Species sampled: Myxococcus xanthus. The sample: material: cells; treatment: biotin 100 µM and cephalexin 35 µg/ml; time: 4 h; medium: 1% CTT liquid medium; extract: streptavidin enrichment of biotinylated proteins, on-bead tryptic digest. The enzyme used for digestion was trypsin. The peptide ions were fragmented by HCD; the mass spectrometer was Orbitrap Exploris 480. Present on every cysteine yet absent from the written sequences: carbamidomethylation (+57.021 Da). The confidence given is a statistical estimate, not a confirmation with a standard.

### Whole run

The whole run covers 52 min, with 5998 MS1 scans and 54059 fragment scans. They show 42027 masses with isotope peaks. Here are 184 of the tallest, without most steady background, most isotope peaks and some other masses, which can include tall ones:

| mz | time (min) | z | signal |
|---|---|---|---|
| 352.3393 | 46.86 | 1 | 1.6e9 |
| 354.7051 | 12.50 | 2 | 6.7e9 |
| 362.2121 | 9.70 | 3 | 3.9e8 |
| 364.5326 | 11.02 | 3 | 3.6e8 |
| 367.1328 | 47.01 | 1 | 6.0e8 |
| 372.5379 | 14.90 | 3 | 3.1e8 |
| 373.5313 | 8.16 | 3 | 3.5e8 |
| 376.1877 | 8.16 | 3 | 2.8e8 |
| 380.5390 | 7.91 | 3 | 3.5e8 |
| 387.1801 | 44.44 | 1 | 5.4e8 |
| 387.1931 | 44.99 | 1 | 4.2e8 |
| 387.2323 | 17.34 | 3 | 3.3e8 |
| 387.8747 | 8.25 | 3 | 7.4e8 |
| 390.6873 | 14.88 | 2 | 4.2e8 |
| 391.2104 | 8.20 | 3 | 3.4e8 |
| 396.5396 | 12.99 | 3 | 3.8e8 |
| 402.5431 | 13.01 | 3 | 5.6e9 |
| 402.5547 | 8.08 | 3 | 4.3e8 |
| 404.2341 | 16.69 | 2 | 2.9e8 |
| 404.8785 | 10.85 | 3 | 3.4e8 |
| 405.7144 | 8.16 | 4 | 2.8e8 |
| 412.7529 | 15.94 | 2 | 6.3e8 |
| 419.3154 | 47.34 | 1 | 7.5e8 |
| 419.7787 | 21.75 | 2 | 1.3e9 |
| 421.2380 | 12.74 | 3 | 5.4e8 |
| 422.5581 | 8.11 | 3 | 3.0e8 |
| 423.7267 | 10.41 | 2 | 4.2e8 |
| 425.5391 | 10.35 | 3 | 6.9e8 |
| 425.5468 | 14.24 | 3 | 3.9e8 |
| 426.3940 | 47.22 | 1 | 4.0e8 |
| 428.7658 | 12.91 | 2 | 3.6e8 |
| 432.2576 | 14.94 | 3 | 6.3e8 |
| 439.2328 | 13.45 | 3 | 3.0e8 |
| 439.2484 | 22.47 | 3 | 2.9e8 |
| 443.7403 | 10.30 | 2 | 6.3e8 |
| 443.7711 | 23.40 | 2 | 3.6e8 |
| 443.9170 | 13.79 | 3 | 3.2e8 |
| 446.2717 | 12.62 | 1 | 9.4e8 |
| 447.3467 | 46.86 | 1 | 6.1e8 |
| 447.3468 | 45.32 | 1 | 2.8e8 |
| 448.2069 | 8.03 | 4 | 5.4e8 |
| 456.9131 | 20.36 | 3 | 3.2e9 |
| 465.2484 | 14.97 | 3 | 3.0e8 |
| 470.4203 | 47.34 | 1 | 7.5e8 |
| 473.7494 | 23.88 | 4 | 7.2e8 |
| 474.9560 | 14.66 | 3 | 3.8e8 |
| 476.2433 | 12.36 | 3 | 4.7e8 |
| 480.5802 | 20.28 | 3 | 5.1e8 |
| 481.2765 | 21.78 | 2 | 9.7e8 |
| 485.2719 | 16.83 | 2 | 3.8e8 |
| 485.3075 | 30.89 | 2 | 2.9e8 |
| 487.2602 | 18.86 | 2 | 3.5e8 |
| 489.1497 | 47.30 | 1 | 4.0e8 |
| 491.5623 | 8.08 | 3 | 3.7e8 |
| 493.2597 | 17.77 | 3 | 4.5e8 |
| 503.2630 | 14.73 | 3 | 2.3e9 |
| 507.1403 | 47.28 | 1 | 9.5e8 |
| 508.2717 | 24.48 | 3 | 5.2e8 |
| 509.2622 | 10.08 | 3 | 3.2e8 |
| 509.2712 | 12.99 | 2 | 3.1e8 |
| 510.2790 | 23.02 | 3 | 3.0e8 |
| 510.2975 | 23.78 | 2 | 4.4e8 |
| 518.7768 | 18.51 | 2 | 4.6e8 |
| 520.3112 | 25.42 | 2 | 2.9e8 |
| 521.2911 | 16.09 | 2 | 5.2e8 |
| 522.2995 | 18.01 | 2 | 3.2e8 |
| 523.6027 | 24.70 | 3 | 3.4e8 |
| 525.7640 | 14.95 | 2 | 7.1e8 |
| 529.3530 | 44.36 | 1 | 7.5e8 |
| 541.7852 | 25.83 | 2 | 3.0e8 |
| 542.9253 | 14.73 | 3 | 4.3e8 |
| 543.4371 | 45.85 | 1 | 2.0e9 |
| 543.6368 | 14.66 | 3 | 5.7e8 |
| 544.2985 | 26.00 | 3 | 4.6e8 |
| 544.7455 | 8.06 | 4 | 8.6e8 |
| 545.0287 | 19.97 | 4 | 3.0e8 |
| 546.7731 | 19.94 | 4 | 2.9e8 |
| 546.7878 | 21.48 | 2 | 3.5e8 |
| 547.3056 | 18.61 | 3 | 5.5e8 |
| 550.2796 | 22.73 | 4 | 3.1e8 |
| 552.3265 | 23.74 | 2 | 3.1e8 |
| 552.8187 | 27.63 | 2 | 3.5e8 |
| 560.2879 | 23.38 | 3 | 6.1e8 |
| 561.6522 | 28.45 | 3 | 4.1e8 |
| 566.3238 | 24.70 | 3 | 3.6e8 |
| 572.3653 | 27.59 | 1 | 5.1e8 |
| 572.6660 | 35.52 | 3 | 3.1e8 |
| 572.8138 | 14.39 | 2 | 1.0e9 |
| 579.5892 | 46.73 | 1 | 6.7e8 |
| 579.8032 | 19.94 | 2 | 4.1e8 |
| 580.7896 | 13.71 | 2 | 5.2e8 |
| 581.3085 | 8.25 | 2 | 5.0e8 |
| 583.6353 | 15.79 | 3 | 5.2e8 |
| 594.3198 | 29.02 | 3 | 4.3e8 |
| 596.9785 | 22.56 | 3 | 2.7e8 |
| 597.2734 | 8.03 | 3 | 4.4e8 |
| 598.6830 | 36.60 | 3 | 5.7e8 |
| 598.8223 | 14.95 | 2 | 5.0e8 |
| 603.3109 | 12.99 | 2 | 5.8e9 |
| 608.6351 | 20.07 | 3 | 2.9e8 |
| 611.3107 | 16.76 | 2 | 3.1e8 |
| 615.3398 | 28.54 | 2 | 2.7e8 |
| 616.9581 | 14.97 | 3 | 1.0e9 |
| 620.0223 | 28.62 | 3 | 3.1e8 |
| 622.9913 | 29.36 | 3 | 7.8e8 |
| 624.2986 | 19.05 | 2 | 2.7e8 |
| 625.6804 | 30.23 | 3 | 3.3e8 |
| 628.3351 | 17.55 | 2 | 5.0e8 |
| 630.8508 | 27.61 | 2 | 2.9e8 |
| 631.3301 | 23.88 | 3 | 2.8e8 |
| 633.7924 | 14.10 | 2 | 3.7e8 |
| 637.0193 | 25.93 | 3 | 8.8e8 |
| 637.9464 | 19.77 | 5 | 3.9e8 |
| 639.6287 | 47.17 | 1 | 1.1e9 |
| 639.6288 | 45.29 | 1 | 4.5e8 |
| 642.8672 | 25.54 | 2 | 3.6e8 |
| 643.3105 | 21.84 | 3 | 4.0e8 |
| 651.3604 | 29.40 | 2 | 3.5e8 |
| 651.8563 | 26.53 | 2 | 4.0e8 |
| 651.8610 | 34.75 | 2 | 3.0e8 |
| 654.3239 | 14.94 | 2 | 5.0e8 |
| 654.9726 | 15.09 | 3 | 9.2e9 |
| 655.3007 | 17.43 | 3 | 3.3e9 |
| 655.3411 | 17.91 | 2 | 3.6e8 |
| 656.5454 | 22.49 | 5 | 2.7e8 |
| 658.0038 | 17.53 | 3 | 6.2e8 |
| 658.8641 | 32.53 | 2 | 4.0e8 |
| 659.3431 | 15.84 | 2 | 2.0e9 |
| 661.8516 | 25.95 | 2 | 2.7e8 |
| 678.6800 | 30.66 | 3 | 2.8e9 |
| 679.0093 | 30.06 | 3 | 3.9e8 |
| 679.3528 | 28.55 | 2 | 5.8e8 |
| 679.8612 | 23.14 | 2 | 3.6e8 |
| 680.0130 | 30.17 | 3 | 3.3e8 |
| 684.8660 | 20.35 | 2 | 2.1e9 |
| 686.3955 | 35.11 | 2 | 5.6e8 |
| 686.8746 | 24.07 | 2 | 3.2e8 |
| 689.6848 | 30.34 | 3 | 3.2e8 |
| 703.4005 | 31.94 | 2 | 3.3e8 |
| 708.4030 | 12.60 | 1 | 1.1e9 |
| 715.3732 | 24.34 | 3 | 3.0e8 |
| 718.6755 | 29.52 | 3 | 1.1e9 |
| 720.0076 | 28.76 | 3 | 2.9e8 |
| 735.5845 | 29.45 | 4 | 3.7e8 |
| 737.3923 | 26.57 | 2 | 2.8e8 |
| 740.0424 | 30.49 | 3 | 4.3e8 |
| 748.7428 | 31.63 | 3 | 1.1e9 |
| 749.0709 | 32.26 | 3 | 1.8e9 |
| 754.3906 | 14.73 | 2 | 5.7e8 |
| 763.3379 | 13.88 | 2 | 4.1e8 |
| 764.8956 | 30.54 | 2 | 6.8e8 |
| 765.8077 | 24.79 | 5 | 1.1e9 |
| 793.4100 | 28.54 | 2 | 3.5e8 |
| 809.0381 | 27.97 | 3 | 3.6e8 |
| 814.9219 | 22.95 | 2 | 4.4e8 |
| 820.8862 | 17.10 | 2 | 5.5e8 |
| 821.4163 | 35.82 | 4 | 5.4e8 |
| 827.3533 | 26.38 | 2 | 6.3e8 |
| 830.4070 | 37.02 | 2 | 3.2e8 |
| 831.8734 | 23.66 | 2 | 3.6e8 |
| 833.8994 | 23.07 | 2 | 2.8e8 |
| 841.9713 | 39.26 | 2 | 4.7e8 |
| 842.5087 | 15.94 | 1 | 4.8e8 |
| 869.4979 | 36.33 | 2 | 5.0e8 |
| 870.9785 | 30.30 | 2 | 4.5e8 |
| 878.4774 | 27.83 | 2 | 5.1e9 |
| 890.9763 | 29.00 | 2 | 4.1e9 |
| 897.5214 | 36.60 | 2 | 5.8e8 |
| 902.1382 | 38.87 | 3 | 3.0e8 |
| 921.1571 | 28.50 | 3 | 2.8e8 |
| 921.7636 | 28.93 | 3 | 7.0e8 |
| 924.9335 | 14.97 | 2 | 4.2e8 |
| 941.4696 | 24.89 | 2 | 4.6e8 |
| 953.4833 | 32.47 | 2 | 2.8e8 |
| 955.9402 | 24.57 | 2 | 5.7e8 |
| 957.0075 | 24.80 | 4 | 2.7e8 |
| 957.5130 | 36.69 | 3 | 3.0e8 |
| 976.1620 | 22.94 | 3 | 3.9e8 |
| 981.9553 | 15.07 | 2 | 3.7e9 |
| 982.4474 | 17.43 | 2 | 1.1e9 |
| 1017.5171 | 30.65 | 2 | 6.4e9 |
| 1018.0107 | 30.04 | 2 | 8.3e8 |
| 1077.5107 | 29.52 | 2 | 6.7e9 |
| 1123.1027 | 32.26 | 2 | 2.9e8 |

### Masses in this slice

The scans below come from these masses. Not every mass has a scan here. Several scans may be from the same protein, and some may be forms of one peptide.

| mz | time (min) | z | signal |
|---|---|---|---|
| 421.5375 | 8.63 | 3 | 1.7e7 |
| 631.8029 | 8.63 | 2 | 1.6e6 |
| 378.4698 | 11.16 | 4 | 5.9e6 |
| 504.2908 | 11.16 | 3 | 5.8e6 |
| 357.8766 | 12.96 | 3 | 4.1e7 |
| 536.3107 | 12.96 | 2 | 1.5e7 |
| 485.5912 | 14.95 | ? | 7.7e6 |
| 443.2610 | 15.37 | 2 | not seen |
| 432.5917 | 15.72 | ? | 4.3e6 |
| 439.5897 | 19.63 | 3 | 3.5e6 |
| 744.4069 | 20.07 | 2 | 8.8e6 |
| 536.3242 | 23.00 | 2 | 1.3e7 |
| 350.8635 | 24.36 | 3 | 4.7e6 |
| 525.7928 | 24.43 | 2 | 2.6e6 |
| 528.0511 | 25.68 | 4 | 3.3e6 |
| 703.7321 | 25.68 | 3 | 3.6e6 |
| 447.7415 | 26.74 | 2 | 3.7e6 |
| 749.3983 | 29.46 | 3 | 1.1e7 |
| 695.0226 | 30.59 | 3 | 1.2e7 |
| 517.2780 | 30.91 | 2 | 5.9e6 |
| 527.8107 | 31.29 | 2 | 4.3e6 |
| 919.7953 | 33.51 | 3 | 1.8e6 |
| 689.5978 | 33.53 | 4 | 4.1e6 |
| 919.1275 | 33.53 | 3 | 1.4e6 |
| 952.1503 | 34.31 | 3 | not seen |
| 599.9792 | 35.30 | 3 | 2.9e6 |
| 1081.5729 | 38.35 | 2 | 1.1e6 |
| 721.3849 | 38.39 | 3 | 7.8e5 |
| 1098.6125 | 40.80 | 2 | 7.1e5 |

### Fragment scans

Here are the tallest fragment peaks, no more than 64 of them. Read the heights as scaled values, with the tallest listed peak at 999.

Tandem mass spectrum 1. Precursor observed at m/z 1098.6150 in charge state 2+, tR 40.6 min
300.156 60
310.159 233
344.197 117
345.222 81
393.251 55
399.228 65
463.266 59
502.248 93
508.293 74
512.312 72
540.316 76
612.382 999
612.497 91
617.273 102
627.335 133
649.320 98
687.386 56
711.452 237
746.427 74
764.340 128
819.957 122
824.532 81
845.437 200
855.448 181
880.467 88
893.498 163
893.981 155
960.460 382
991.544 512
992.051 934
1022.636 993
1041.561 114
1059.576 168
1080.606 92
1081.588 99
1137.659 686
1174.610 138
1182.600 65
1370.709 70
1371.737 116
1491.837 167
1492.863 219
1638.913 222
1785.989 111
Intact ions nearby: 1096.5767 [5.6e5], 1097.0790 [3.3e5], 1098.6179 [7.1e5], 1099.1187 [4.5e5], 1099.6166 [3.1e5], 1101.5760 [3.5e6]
Identified fragments: y3 (345.22), y6 (612.38), y7 (711.45), y8 (824.53), y10 (1022.64), y11 (1137.66), y12 (1491.84), y12++ (746.43), y13 (1638.91), y13++ (819.96), y14 (1785.99), y14++ (893.50), y16++ (991.54), b7 (1059.58), b8 (1174.61), b4-H2O (393.25), b5-H2O (540.32), b6-H2O (687.39), b7-H2O (1041.56), b9-H2O++ (627.34), int. PVF (344.20), int. FK[+226.0776] (502.25), int. FK[+226.0776]D (617.27), int. FFK[+226.0776] (649.32), int. FFK[+226.0776]D (764.34), int. PVFFK[+226.0776] (845.44), int. PVFFK[+226.0776]D (960.46), y16++ isotope (992.05)
Call: TLPVFFK[+226.0776]DPTLVPAVVAR - fairly high, 90%

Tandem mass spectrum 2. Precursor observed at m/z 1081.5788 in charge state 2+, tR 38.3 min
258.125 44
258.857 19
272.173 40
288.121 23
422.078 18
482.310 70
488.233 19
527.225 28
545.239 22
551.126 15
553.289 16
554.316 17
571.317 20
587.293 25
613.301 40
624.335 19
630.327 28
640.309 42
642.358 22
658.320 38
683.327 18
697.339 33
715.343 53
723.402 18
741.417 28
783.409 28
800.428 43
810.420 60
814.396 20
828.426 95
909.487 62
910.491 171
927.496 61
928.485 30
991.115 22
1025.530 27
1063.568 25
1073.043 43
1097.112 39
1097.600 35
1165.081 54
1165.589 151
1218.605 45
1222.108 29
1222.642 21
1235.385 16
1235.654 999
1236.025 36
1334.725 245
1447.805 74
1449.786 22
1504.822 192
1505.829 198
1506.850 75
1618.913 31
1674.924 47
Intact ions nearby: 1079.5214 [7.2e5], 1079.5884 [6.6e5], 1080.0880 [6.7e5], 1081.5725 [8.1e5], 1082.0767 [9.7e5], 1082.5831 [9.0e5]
Identified fragments: y2 (272.17), y4 (482.31), y9 (910.49), y12 (1235.65), y13 (1334.73), y14 (1447.81), y15 (1504.82), y17 (1674.92), b2 (258.13), b5 (545.24), b6 (658.32), b7 (715.34), b8 (828.43), b9 (927.50), b5-H2O (527.23), b6-H2O (640.31), b8-H2O (810.42), b9-H2O (909.49), a6 (630.33), a8 (800.43), int. TEG (288.12), y15 isotope (1505.83)
Call: AWTEGLGLVPLDGGGWAPLPR - fairly high, 90%

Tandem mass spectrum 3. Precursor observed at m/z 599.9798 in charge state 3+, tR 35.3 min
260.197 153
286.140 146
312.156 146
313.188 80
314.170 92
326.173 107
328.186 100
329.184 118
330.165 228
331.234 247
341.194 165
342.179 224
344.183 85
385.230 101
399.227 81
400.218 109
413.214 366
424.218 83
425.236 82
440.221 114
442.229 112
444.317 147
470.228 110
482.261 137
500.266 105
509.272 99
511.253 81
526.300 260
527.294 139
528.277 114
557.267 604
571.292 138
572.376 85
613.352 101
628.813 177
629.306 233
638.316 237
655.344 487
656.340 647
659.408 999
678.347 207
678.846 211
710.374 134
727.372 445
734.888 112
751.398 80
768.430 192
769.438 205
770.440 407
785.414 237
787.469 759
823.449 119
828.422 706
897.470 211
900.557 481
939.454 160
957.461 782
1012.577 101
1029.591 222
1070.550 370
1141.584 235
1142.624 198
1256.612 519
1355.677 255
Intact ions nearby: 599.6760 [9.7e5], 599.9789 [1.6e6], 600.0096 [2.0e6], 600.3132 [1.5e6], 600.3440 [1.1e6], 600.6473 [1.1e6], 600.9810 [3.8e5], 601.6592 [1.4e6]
Identified fragments: y3 (341.19), y4 (470.23), y5 (557.27), y6 (656.34), y7 (727.37), y8 (828.42), y9 (957.46), y10 (1070.55), y11 (1141.58), y11++ (571.29), y12 (1256.61), y12++ (628.81), y13 (1355.68), y13++ (678.35), y14++ (734.89), y15++ (785.41), b3 (330.17), y6-H2O (638.32), y9-H2O (939.45), b3-H2O (312.16), b4-H2O (425.24), b7-H2O (710.37), b8-H2O (823.45), int. VDA (286.14), int. ALE (314.17), int. ETL-H2O (326.17), int. LVD (328.19), int. ETL (344.18), int. LVDA (399.23), y13++ isotope (678.85)
Call: VETLVDALETAVSEGHK - high, 99%
Looks chimeric with: NVQALEIELQSQLALK, 3+, precursor 599.67. Ions: y2 (260.20), y3 (331.23), b3 (342.18), b4 (413.21), y4 (444.32), b5 (526.30), y5 (572.38), b6 (655.34), y6 (659.41), b7 (768.43), y7 (787.47), b8 (897.47), y8 (900.56), y9 (1029.59)

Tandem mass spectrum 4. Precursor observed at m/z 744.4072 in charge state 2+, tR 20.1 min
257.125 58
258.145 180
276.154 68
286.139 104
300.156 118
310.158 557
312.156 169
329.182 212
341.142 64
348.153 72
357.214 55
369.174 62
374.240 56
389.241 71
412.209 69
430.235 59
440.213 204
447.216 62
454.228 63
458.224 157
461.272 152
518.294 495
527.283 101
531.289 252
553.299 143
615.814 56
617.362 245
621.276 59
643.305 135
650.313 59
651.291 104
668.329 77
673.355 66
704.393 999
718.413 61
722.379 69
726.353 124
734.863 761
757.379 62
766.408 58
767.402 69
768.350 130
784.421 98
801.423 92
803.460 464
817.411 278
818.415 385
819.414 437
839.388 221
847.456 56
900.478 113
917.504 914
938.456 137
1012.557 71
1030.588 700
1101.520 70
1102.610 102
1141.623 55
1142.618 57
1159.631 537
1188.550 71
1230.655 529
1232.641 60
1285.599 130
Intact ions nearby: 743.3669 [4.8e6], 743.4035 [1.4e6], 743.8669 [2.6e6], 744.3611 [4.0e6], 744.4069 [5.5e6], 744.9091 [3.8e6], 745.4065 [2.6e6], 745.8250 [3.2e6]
Identified fragments: y3 (374.24), y4 (461.27), y5 (518.29), y6 (617.36), y7 (704.39), y8 (803.46), y9 (917.50), y10 (1030.59), y11 (1159.63), b3 (258.15), b4 (329.18), b5 (458.22), b8 (784.42), y3-NH3 (357.21), y9-NH3 (900.48), y11-H2O (1141.62), b5-H2O (440.21), b6-H2O (553.30), b7-NH3 (668.33), b8-H2O (766.41), int. VAE (300.16), y11-H2O isotope (1142.62)
Call: GTVAELNVSVGSQVK - high, 99%

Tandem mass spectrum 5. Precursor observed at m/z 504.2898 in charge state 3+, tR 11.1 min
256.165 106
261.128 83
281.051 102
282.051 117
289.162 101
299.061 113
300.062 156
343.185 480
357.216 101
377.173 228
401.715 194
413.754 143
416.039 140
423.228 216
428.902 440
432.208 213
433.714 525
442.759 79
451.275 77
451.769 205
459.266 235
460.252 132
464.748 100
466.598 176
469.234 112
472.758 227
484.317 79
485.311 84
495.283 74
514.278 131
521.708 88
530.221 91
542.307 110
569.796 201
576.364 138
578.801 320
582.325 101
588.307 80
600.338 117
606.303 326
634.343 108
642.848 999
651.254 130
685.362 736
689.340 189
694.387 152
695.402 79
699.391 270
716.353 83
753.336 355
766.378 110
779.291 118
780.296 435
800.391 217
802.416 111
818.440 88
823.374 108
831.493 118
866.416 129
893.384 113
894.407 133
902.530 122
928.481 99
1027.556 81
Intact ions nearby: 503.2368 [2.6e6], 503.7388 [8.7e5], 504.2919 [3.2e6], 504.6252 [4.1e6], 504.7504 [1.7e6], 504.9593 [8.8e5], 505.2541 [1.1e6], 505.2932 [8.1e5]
Identified fragments: y4 (460.25), y5 (588.31), y6 (685.36), y6++ (343.19), y7 (800.39), y8 (928.48), y8++ (464.75), y9 (1027.56), y9++ (514.28), y10++ (578.80), y11++ (642.85), y11+++ (428.90), y12++ (699.39), y12+++ (466.60), b4 (484.32), b7++ (413.75), y10-H2O++ (569.80), y11-NH3++ (634.34), int. KEV (357.22), int. KEVK (485.31)
Call: LLKEVKDPQNQAK - high, 99%
Looks chimeric with: AALM[+15.9949]M[+15.9949]GINR, 2+, precursor 504.75. Ions: b3 (256.17), y2 (289.16), y4 (459.27), y5 (606.30), y6 (753.34)

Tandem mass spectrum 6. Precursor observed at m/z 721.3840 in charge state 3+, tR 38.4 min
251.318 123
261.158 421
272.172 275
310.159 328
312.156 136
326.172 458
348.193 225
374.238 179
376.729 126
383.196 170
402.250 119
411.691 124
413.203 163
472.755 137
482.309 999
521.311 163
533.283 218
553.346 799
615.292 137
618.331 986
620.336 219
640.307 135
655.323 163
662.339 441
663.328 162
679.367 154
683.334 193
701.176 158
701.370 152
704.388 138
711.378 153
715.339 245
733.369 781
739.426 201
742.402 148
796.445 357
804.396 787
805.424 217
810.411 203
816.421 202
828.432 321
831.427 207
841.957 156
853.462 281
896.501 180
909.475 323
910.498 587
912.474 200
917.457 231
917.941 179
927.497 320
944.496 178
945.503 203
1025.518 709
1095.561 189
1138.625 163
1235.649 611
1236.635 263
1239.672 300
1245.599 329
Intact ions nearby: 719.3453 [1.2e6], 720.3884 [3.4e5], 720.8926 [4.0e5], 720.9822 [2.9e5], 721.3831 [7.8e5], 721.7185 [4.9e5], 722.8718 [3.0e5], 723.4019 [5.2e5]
The same neutral mass as scan 2, in a different charge state and at about the same time. Shared peaks include scan 2's b7, b8, b9, y2, y4, y9 and y12.
Identified fragments: y2 (272.17), y4 (482.31), y5 (553.35), y6 (739.43), y7 (796.45), y8 (853.46), y9 (910.50), y10 (1025.52), y12 (1235.65), y12++ (618.33), b7 (715.34), b8 (828.43), b9 (927.50), y19-NH3++ (944.50), b6-H2O (640.31), b8-H2O (810.41), b9-H2O (909.48), int. PLD (326.17), int. PLDG (383.20)
Call: AWTEGLGLVPLDGGGWAPLPR - high, 99%

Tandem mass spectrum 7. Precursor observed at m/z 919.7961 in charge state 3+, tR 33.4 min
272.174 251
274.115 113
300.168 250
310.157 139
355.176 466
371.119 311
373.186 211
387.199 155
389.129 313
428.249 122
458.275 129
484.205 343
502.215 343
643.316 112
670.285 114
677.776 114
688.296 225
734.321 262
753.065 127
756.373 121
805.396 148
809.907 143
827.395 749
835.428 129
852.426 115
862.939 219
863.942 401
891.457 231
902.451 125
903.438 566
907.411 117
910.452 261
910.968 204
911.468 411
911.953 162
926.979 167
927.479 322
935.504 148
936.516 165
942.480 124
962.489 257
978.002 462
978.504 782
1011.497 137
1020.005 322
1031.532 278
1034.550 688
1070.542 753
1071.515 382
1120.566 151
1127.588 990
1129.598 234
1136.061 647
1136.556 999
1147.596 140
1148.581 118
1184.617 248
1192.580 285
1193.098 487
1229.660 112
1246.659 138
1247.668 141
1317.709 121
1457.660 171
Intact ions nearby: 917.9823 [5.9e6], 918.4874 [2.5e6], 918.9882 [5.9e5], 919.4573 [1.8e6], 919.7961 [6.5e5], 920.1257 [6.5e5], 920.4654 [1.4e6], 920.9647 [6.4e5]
Identified fragments: y4 (428.25), y10 (1147.60), y11 (1246.66), y12 (1317.71), y16++ (835.43), y17++ (863.94), y19++ (978.00), y20++ (1034.55), y21++ (1127.59), b4 (389.13), b5 (502.22), b6 (688.30), y10-H2O (1129.60), y11-NH3 (1229.66), y18-H2O++ (911.47), b4-H2O (371.12), b5-H2O (484.21), b6-H2O (670.29), b9-H2O (1011.50), y19++ isotope (978.50), y11 isotope (1247.67)
Call: DGDTLWLDLGSGAHAVTDVTFRPPSK with an M+2 precursor - fairly high, 90%

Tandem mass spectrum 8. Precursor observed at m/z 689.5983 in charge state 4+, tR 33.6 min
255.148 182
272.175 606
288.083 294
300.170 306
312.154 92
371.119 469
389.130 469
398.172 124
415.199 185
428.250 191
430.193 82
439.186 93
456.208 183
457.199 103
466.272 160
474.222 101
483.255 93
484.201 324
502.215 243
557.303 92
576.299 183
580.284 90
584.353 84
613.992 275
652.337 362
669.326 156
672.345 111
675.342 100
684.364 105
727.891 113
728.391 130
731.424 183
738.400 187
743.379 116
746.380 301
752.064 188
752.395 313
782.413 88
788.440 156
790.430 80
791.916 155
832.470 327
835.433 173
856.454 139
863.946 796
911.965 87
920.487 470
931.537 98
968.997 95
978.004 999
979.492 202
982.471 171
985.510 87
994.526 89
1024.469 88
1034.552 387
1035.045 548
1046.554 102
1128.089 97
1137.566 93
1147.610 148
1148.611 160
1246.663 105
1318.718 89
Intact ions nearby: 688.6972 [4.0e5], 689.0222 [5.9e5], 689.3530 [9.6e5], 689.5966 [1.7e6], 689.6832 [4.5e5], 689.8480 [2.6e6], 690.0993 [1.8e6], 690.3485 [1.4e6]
Identified fragments: y4 (428.25), y5 (584.35), y6 (731.42), y7 (832.47), y8 (931.54), y8++ (466.27), y9 (1046.55), y10 (1147.61), y11 (1246.66), y13++ (727.89), y15++ (791.92), y16++ (835.43), y17++ (863.95), y17+++ (576.30), y18++ (920.49), y18+++ (613.99), y19++ (978.00), y19+++ (652.34), y20++ (1034.55), y21+++ (752.06), b3 (288.08), b4 (389.13), b5 (502.22), y18-NH3++ (911.97), y19-H2O++ (969.00), b4-H2O (371.12), b5-H2O (484.20), a5 (474.22), int. LW-CO (272.18), int. LW (300.17), int. WLD (415.20), y13++ isotope (728.39), y21+++ isotope (752.40), y20++ isotope (1035.05), y10 isotope (1148.61)
Call: DGDTLWLDLGSGAHAVTDVTFRPPSK - high, 99%

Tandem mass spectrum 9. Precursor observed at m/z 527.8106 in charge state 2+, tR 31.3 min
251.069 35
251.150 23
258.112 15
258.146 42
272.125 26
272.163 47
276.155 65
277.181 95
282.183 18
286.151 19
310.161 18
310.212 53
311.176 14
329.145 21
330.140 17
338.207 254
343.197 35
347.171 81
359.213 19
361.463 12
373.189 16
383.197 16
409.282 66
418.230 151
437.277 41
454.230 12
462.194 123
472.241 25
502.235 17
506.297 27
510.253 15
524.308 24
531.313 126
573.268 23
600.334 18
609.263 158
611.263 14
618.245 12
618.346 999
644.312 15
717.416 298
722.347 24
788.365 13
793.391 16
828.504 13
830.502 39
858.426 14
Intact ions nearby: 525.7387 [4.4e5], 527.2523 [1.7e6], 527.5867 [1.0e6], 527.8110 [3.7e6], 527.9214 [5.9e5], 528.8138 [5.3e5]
Identified fragments: y2 (276.16), y4 (418.23), y5 (531.31), y6 (618.35), y7 (717.42), y7++ (359.21), y8 (830.50), b3 (338.21), b4 (437.28), b5 (524.31), y2-H2O (258.15), y6-H2O (600.33), b5-H2O (506.30), a3 (310.21), a4 (409.28), int. AAE (272.13), int. SLA (272.16), int. SLAA (343.20)
Call: [-17.0265]-QLLVSLAAEK - high, 99%

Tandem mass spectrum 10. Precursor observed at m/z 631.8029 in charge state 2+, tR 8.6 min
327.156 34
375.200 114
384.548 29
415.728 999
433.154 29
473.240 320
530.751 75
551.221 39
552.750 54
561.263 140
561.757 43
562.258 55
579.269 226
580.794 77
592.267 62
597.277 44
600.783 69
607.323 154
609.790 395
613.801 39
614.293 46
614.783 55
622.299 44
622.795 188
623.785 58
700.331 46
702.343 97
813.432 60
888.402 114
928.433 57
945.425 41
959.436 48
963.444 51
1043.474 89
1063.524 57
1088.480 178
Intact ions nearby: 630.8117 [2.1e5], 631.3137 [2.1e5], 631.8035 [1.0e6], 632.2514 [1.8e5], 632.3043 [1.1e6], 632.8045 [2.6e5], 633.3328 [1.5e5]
Identified fragments: y3 (375.20), y5 (561.26), y7++ (415.73), y8++ (473.24), y9++ (530.75), b4 (433.15), b6 (702.34), b8 (888.40), b9 (959.44), b10 (1088.48), y6-NH3 (700.33), y7-NH3 (813.43), y8-NH3 (928.43), y9-NH3 (1043.47), precursor-H2O++ (622.80)
Call: TTDDLRGEAER - high, 99%

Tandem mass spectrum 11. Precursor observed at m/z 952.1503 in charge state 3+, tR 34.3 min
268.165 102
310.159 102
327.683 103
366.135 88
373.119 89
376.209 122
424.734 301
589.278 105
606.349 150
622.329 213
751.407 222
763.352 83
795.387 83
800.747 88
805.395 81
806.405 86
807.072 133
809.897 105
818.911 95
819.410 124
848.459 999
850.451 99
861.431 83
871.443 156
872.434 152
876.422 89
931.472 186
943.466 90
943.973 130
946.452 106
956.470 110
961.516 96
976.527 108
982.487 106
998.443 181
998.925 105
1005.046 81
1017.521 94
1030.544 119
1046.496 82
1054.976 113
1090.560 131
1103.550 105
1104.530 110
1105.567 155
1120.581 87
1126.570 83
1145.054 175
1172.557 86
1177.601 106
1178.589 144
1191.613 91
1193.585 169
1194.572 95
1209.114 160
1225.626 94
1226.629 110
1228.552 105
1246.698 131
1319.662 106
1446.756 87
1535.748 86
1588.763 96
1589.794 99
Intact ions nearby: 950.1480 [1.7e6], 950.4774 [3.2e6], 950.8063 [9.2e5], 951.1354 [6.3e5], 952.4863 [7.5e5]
Identified fragments: y6++ (327.68), y7 (751.41), y7++ (376.21), y8 (848.46), y8++ (424.73), y9 (976.53), y10 (1105.57), y15++ (861.43), y22++ (1209.11), b6 (622.33), b9 (961.52), b12 (1246.70), b14 (1535.75), b15++ (818.91), b23++ (1226.63), b15-H2O++ (809.90), b17-NH3++ (931.47), int. PGL (268.17), b15++ isotope (819.41)
Call: VSNHALPELTALCETLEQPPPPGLDR - high, 99%

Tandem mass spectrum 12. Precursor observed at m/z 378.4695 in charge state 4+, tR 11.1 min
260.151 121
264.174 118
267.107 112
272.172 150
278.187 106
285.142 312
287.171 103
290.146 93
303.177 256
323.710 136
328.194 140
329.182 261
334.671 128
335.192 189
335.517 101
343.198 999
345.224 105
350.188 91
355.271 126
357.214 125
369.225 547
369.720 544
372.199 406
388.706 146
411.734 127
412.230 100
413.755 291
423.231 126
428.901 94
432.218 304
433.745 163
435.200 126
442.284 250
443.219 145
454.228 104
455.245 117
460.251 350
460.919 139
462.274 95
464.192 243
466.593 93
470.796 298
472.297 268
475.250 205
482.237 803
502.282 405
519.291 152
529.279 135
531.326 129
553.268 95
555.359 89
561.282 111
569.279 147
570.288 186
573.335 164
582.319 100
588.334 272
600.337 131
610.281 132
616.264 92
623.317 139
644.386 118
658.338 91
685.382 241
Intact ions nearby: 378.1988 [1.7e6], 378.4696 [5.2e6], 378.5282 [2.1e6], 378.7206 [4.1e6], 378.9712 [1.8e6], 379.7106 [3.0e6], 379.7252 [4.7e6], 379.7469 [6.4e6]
The same neutral mass as scan 5, in a different charge state and at about the same time. Recurring here: that scan's b7++, y4, y11+++ and y12+++.
Identified fragments: y4 (460.25), y11+++ (428.90), y12+++ (466.59), b3 (355.27), b7++ (413.76), b8++ (462.27), y3-NH3 (329.18), y4-NH3 (443.22), y6-NH3++ (334.67), y10-NH3++ (570.29)
Call: LLKEVKDPQNQAK - fairly high, 90%

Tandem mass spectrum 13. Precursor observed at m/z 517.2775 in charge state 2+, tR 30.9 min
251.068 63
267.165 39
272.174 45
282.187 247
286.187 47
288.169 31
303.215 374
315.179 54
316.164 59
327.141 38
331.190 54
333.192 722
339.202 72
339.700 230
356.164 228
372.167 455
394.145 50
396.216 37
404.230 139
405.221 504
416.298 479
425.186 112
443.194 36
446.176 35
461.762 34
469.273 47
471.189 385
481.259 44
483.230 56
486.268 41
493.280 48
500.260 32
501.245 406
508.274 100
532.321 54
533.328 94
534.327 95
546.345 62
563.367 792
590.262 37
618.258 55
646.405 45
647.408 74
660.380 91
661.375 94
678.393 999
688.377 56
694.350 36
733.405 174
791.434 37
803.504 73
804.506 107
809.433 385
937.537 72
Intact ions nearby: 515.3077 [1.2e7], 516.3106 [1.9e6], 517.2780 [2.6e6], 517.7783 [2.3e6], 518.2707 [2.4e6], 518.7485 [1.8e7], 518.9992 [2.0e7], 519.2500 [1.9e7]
Identified fragments: y2 (303.22), y3 (416.30), y4 (563.37), y4++ (282.19), y5 (678.39), y5++ (339.70), y6 (809.43), y6++ (405.22), y7++ (461.76), b3 (356.16), b4 (471.19), b5 (618.26), y2-NH3 (286.19), y4-NH3 (546.35), y5-H2O (660.38), y5-NH3++ (331.19), y6-H2O++ (396.22), a4 (443.19), a5 (590.26), precursor-H2O++ (508.27), int. MDF (394.15)
Call: [-17.0265]-QLMDFLKR - high, 99%

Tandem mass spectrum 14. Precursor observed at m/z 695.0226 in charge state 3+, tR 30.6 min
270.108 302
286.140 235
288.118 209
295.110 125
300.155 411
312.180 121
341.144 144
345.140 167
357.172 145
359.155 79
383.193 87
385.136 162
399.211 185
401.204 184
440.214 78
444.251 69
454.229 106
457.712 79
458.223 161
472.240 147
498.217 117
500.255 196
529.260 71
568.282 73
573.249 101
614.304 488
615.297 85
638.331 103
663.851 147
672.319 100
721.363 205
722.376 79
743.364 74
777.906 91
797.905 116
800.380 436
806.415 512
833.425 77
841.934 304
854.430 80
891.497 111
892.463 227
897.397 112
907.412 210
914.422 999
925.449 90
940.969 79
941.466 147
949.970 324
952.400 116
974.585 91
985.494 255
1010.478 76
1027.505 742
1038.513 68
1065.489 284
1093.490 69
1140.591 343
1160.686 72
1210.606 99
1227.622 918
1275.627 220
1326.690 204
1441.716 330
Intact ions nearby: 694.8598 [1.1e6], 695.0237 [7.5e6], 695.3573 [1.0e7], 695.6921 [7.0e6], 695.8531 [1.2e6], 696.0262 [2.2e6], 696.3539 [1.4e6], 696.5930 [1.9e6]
Identified fragments: y2 (312.18), y3 (399.21), y4 (500.26), y5 (614.30), y6 (800.38), y7 (914.42), y7++ (457.71), y8 (1027.51), y9 (1140.59), y10 (1227.62), y11 (1326.69), y11++ (663.85), y12 (1441.72), y12++ (721.36), y13++ (777.91), y14++ (806.42), y15++ (841.93), y16++ (892.46), y17++ (949.97), y18++ (985.49), b3 (300.16), b4 (401.20), b5 (472.24), b6 (529.26), y7-NH3 (897.40), y8-NH3 (1010.48), y10-NH3 (1210.61), y14-NH3++ (797.91), y15-NH3++ (833.43), y17-H2O++ (940.97), y17-NH3++ (941.47), b4-H2O (383.19), b5-H2O (454.23), int. ADT-H2O (270.11), int. GLD (286.14), int. ADT (288.12), int. DTAG (345.14), int. ADTA (359.16)
Call: LADTAGLDVSLLNWNTSHR - high, 99%

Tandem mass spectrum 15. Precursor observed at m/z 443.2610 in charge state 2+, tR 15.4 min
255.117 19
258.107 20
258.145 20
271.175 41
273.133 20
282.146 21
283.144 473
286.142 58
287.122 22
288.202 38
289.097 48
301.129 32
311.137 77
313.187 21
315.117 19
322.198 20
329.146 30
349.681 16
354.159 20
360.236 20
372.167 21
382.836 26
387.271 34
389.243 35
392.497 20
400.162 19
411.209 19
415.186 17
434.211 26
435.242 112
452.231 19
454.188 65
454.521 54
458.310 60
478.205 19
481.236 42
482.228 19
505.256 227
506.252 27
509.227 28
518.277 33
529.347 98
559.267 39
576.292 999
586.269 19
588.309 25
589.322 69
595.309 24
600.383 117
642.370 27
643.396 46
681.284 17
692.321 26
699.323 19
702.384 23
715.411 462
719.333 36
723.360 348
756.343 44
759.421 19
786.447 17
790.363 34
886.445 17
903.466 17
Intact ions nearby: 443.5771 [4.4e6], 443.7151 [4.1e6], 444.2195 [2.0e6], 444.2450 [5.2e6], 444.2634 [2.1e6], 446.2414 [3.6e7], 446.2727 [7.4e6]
Identified fragments: y2 (288.20), y3 (387.27), y4 (458.31), y5 (529.35), y6 (600.38), y7 (715.41), b3 (286.14), y2-NH3 (271.18), b6-H2O (481.24), a3 (258.15), int. DAA (258.11), int. AAAV (313.19), int. DAAA (329.15)
Call: AVDAAAVIR - high, 99%

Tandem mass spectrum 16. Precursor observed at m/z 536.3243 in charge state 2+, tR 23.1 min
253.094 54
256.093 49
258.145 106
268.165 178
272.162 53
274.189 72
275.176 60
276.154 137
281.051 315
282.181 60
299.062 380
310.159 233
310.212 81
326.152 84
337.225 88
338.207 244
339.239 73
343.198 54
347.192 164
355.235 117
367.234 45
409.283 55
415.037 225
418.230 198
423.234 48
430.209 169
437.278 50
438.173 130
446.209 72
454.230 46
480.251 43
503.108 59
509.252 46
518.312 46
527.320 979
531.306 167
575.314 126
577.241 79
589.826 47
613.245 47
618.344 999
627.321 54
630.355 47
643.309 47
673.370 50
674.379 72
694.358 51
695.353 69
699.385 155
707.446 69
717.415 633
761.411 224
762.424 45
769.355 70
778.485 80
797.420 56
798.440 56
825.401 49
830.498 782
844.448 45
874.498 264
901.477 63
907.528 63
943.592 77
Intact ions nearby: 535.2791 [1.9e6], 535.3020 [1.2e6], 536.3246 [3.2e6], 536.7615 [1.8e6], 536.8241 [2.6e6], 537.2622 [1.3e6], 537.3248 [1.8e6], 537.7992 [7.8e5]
Relative to scan 9, the neutral mass is about 17.03 Da heavier. Shared peaks include scan 9's y2, y4, y5, y6, y7 and y8. Moved by the same mass: scan 9's b3 to 355.24.
Identified fragments: y2 (276.15), y3 (347.19), y4 (418.23), y5 (531.31), y6 (618.34), y7 (717.42), y8 (830.50), y9 (943.59), b3 (355.24), y2-H2O (258.15), b3-H2O (337.23), b3-NH3 (338.21), b4-NH3 (437.28), b7-H2O (707.45), b8-H2O (778.49), b9-H2O (907.53), precursor-H2O++ (527.32), int. SLA (272.16), int. SLAA (343.20)
Call: QLLVSLAAEK - high, 99%

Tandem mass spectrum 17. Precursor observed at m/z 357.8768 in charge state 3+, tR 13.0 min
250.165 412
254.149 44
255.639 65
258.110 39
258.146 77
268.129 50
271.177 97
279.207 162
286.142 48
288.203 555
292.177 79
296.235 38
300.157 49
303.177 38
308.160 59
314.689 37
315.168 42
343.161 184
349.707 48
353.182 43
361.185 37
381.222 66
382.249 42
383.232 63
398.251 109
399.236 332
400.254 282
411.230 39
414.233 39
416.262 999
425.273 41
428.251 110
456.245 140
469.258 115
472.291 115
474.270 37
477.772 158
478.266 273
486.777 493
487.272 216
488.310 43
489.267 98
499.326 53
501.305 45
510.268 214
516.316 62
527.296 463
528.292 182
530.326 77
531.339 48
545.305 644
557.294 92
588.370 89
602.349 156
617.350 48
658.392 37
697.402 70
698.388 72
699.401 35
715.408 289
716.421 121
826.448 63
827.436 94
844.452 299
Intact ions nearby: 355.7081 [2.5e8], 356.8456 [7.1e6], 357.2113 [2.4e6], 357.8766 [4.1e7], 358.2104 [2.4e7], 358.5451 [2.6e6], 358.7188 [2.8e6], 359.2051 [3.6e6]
Identified fragments: y2 (288.20), y3 (416.26), y4 (545.31), y5 (658.39), y6 (715.41), y7 (844.45), y8++ (486.78), b4 (414.23), y2-NH3 (271.18), y3-H2O (398.25), y3-NH3 (399.24), y4-H2O (527.30), y6-H2O (697.40), y6-NH3 (698.39), y7-H2O (826.45), y8-H2O++ (477.77), y8-NH3++ (478.27), int. EQ (258.11), int. KE (258.15), int. EGL (300.16), int. KEG (315.17), int. KEGL (428.25)
Call: VKEGLEQLR - high, 99%

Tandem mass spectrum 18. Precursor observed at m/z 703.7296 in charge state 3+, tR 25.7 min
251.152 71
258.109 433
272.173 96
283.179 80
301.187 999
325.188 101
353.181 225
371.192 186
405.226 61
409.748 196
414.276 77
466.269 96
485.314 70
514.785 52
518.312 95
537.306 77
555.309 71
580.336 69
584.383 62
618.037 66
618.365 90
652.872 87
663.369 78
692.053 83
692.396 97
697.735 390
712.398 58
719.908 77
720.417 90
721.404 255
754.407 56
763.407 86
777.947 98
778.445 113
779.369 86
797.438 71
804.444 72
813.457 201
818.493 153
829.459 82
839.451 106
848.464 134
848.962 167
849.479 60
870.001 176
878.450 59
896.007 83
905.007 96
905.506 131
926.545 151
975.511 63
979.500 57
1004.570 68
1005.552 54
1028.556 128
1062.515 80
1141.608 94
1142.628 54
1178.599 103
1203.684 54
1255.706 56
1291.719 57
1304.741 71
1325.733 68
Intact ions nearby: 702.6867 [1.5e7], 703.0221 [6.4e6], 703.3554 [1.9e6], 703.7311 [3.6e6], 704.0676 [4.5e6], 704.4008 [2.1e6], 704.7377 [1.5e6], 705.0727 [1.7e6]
Identified fragments: y3 (301.19), y4 (414.28), y5 (485.31), y6 (584.38), y8 (818.49), y8++ (409.75), y12 (1203.68), y13 (1304.74), y13++ (652.87), y14++ (721.40), y15++ (777.95), y16++ (813.46), y17++ (870.00), y17+++ (580.34), y18++ (926.55), y18+++ (618.04), b2 (258.11), b3 (371.19), b5 (555.31), b12 (1291.72), b14++ (763.41), b16++ (848.46), b17++ (905.01), y3-H2O (283.18), y14-H2O++ (712.40), b3-H2O (353.18), b4-H2O (466.27), b5-H2O (537.31), b9-H2O (975.51), b14-H2O++ (754.41), b15-NH3++ (804.44), b16-H2O++ (839.45), b17-H2O++ (896.01), precursor-H2O+++ (697.74), int. LH (251.15), int. APHV (405.23), int. PHVAI (518.31), y15++ isotope (778.45), b16++ isotope (848.96), b17++ isotope (905.51)
Call: EQILALHTSLNAPHVAIPGK - high, 99%

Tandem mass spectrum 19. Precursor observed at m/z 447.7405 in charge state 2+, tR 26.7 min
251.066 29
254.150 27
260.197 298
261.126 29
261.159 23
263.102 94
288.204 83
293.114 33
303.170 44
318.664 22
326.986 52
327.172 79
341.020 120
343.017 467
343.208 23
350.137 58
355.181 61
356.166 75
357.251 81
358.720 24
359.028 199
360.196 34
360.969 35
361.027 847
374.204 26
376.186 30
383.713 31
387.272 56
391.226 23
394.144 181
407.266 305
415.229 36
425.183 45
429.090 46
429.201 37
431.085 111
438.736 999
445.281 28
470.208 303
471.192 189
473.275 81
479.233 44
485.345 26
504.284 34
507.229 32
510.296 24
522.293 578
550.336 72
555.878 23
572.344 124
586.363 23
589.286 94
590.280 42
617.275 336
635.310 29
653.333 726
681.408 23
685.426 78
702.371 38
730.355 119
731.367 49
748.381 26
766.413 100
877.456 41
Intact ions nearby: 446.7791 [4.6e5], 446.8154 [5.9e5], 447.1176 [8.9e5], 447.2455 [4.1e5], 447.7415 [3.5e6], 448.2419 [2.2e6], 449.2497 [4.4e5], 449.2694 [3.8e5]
Identified fragments: y2 (260.20), y3 (407.27), y4 (522.29), y5 (653.33), y5++ (327.17), y6 (766.41), y6++ (383.71), b6 (748.38), y4-H2O (504.28), b3-H2O (355.18), b3-NH3 (356.17), b4-H2O (470.21), b4-NH3 (471.19), b5-H2O (617.28), b6-H2O (730.36), precursor-H2O++ (438.74), int. FL (261.16), int. DF (263.10), int. DFL (376.19), int. MDF (394.14), int. LMDF (507.23)
Call: QLMDFLK - high, 99%

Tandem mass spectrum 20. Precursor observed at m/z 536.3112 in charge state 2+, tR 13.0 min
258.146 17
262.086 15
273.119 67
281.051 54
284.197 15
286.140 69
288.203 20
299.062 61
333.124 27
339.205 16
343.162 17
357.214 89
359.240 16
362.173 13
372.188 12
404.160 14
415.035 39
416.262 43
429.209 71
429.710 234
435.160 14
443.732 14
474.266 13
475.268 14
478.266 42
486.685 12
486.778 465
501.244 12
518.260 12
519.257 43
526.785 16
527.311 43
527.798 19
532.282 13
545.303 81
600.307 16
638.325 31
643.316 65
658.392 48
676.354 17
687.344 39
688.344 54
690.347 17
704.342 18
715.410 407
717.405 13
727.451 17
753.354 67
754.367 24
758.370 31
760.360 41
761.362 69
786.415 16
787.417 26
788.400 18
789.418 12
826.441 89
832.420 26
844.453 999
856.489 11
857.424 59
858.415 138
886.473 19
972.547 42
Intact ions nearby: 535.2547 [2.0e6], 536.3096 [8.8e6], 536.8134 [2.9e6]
The same neutral mass as scan 17, in a different charge state and at about the same time. Shared peaks include scan 17's y2, y3, y4, y5, y6, y7 and y8++.
Identified fragments: y2 (288.20), y3 (416.26), y4 (545.30), y5 (658.39), y6 (715.41), y7 (844.45), y8 (972.55), y8++ (486.78), b3 (357.21), y7-H2O (826.44), y8-NH3++ (478.27), b3-H2O (339.21), precursor-NH3++ (527.80), int. KE (258.15)
Call: VKEGLEQLR - high, 99%

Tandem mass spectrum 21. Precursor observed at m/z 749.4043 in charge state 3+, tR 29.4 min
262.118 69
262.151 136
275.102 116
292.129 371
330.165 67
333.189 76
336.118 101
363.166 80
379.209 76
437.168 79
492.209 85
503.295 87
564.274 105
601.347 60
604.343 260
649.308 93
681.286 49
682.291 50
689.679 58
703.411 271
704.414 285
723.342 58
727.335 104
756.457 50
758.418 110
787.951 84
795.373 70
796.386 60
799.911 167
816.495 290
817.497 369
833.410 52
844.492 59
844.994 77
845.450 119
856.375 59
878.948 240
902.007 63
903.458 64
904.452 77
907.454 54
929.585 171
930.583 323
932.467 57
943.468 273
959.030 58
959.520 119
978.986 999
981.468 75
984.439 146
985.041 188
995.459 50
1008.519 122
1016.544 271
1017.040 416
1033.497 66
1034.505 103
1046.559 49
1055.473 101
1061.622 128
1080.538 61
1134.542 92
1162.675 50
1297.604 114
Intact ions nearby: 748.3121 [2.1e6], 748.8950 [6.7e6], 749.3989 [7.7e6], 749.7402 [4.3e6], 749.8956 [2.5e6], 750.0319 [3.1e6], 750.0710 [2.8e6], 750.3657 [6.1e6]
Identified fragments: none made
Call: unknown
Seems to contain ions of: YGDTMLLVTAVSAR, 2+, precursor 748.90. Ions: y3 (333.19), b3 (336.12), b4 (437.17), y5 (503.30), y6 (604.34), y7 (703.41), y8 (816.50)

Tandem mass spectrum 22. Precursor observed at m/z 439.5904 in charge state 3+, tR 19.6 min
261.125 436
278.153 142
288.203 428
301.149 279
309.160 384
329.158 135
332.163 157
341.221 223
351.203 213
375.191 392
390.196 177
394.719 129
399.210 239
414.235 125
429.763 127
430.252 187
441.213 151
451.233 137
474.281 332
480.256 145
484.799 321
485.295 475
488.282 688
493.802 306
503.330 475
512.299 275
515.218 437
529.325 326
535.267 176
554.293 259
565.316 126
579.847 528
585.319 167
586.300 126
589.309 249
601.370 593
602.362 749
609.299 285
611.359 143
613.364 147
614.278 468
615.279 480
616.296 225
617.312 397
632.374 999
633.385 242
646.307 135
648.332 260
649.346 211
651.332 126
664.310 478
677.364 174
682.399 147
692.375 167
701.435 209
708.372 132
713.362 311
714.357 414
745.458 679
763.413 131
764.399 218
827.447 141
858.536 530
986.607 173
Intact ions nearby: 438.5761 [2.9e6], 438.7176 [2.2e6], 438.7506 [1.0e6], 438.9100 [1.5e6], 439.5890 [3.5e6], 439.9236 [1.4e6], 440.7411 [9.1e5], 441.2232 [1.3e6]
Identified fragments: y4 (503.33), y5 (632.37), y6 (745.46), y7 (858.54), y8 (986.61), y8++ (493.80), y9++ (529.33), y10++ (579.85), y8-H2O++ (484.80), y8-NH3++ (485.30), b5-H2O (441.21), b6-H2O (554.29), int. TAQ (301.15), int. TAQL (414.24)
Call: SATAQLLETVRK - high, 99%

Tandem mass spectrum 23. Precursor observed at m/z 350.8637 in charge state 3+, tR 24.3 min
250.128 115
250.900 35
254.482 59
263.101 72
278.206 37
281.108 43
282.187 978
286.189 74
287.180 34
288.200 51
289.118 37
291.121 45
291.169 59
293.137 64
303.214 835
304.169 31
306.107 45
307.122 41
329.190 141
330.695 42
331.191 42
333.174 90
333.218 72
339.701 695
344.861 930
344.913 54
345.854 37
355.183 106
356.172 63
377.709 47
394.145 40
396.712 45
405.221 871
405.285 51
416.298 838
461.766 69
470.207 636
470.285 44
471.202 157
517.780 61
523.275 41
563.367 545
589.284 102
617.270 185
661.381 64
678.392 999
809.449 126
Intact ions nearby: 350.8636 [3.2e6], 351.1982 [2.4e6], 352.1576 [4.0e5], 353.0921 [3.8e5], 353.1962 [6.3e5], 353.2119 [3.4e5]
Relative to scan 13, this peptide measures about 17.03 Da heavier. The peaks in common include that scan's y2, y3, y4, y4++, y5, y5++, y6++ and y7++.
Identified fragments: y2 (303.21), y3 (416.30), y4 (563.37), y4++ (282.19), y5 (678.39), y5++ (339.70), y6++ (405.22), y7++ (461.77), y2-NH3 (286.19), y5-H2O++ (330.70), y5-NH3++ (331.19), b3-H2O (355.18), b4-H2O (470.21), b5-H2O (617.27), precursor-H2O+++ (344.86), int. DF (263.10), int. MDF (394.15)
Call: QLMDFLKR - high, 99%

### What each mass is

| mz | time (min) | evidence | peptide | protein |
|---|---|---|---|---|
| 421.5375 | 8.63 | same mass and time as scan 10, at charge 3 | TTDDLRGEAER | Transcriptional regulator (P95332) |
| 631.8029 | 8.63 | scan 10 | TTDDLRGEAER | Transcriptional regulator (P95332) |
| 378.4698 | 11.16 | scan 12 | LLKEVKDPQNQAK | Transcriptional regulator (P95332) |
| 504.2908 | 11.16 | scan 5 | LLKEVKDPQNQAK | Transcriptional regulator (P95332) |
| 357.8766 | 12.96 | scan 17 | VKEGLEQLR | Transcriptional regulator (P95332) |
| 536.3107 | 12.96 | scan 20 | VKEGLEQLR | Transcriptional regulator (P95332) |
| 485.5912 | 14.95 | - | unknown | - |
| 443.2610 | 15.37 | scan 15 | AVDAAAVIR | SNF2/helicase domain protein (Q1D8F3) |
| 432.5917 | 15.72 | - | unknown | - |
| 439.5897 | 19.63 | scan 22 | SATAQLLETVRK | SNF2/helicase domain protein (Q1D8F3) |
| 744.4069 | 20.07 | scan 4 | GTVAELNVSVGSQVK | accC |
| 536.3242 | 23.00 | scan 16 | QLLVSLAAEK | accC |
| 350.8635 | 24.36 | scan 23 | QLMDFLKR | Transcriptional regulator (P95332) |
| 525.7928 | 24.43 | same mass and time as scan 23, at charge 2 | QLMDFLKR | Transcriptional regulator (P95332) |
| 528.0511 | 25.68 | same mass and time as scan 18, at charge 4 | EQILALHTSLNAPHVAIPGK | Social motility and stimulation Tgl protein (tgl) (P95324) |
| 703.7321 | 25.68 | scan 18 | EQILALHTSLNAPHVAIPGK | Social motility and stimulation Tgl protein (tgl) (P95324) |
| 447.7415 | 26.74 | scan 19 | QLMDFLK | Transcriptional regulator (P95332) |
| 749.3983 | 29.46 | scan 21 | unknown | - |
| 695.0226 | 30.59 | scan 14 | LADTAGLDVSLLNWNTSHR | accC |
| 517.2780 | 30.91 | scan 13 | [-17.0265]-QLMDFLKR | Transcriptional regulator (P95332) |
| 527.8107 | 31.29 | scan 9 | [-17.0265]-QLLVSLAAEK | accC |
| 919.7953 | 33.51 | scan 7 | DGDTLWLDLGSGAHAVTDVTFRPPSK with an M+2 precursor | accC |
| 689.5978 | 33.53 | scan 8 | DGDTLWLDLGSGAHAVTDVTFRPPSK | accC |
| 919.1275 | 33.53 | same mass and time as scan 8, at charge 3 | DGDTLWLDLGSGAHAVTDVTFRPPSK | accC |
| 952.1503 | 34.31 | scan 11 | VSNHALPELTALCETLEQPPPPGLDR | SNF2/helicase domain protein (Q1D8F3) |
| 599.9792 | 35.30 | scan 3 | VETLVDALETAVSEGHK | SNF2/helicase domain protein (Q1D8F3) |
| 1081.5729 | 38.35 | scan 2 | AWTEGLGLVPLDGGGWAPLPR | SNF2/helicase domain protein (Q1D8F3) |
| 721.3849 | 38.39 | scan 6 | AWTEGLGLVPLDGGGWAPLPR | SNF2/helicase domain protein (Q1D8F3) |
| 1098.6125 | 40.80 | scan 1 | TLPVFFK[+226.0776]DPTLVPAVVAR | Social motility and stimulation Tgl protein (tgl) (P95324) |

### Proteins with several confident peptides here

- Scans 1 and 18: 2 peptides of Social motility and stimulation Tgl protein (tgl) (P95324). These scans cover residues 16-35 and 120-137 of its 155 residues.
- Scans 2, 3, 6, 11, 15 and 22: 5 peptides of SNF2/helicase domain protein (MXAN_2859, Q1D8F3). These scans cover residues 21-32, 460-489, 512-537 and 839-855 of its 1002 residues.
- Scans 4, 7, 8, 9, 14 and 16: 4 peptides of Acetyl-CoA carboxylase, biotin carboxylase (accC, Q1DG58). These scans cover residues 478-496, 559-584, 636-650 and 653-662 of its 664 residues.
- Scans 5, 10, 12, 13, 17, 19, 20 and 23: 5 peptides of Transcriptional regulator (P95332). These scans cover residues 8-15 and 23-55 of its 169 residues.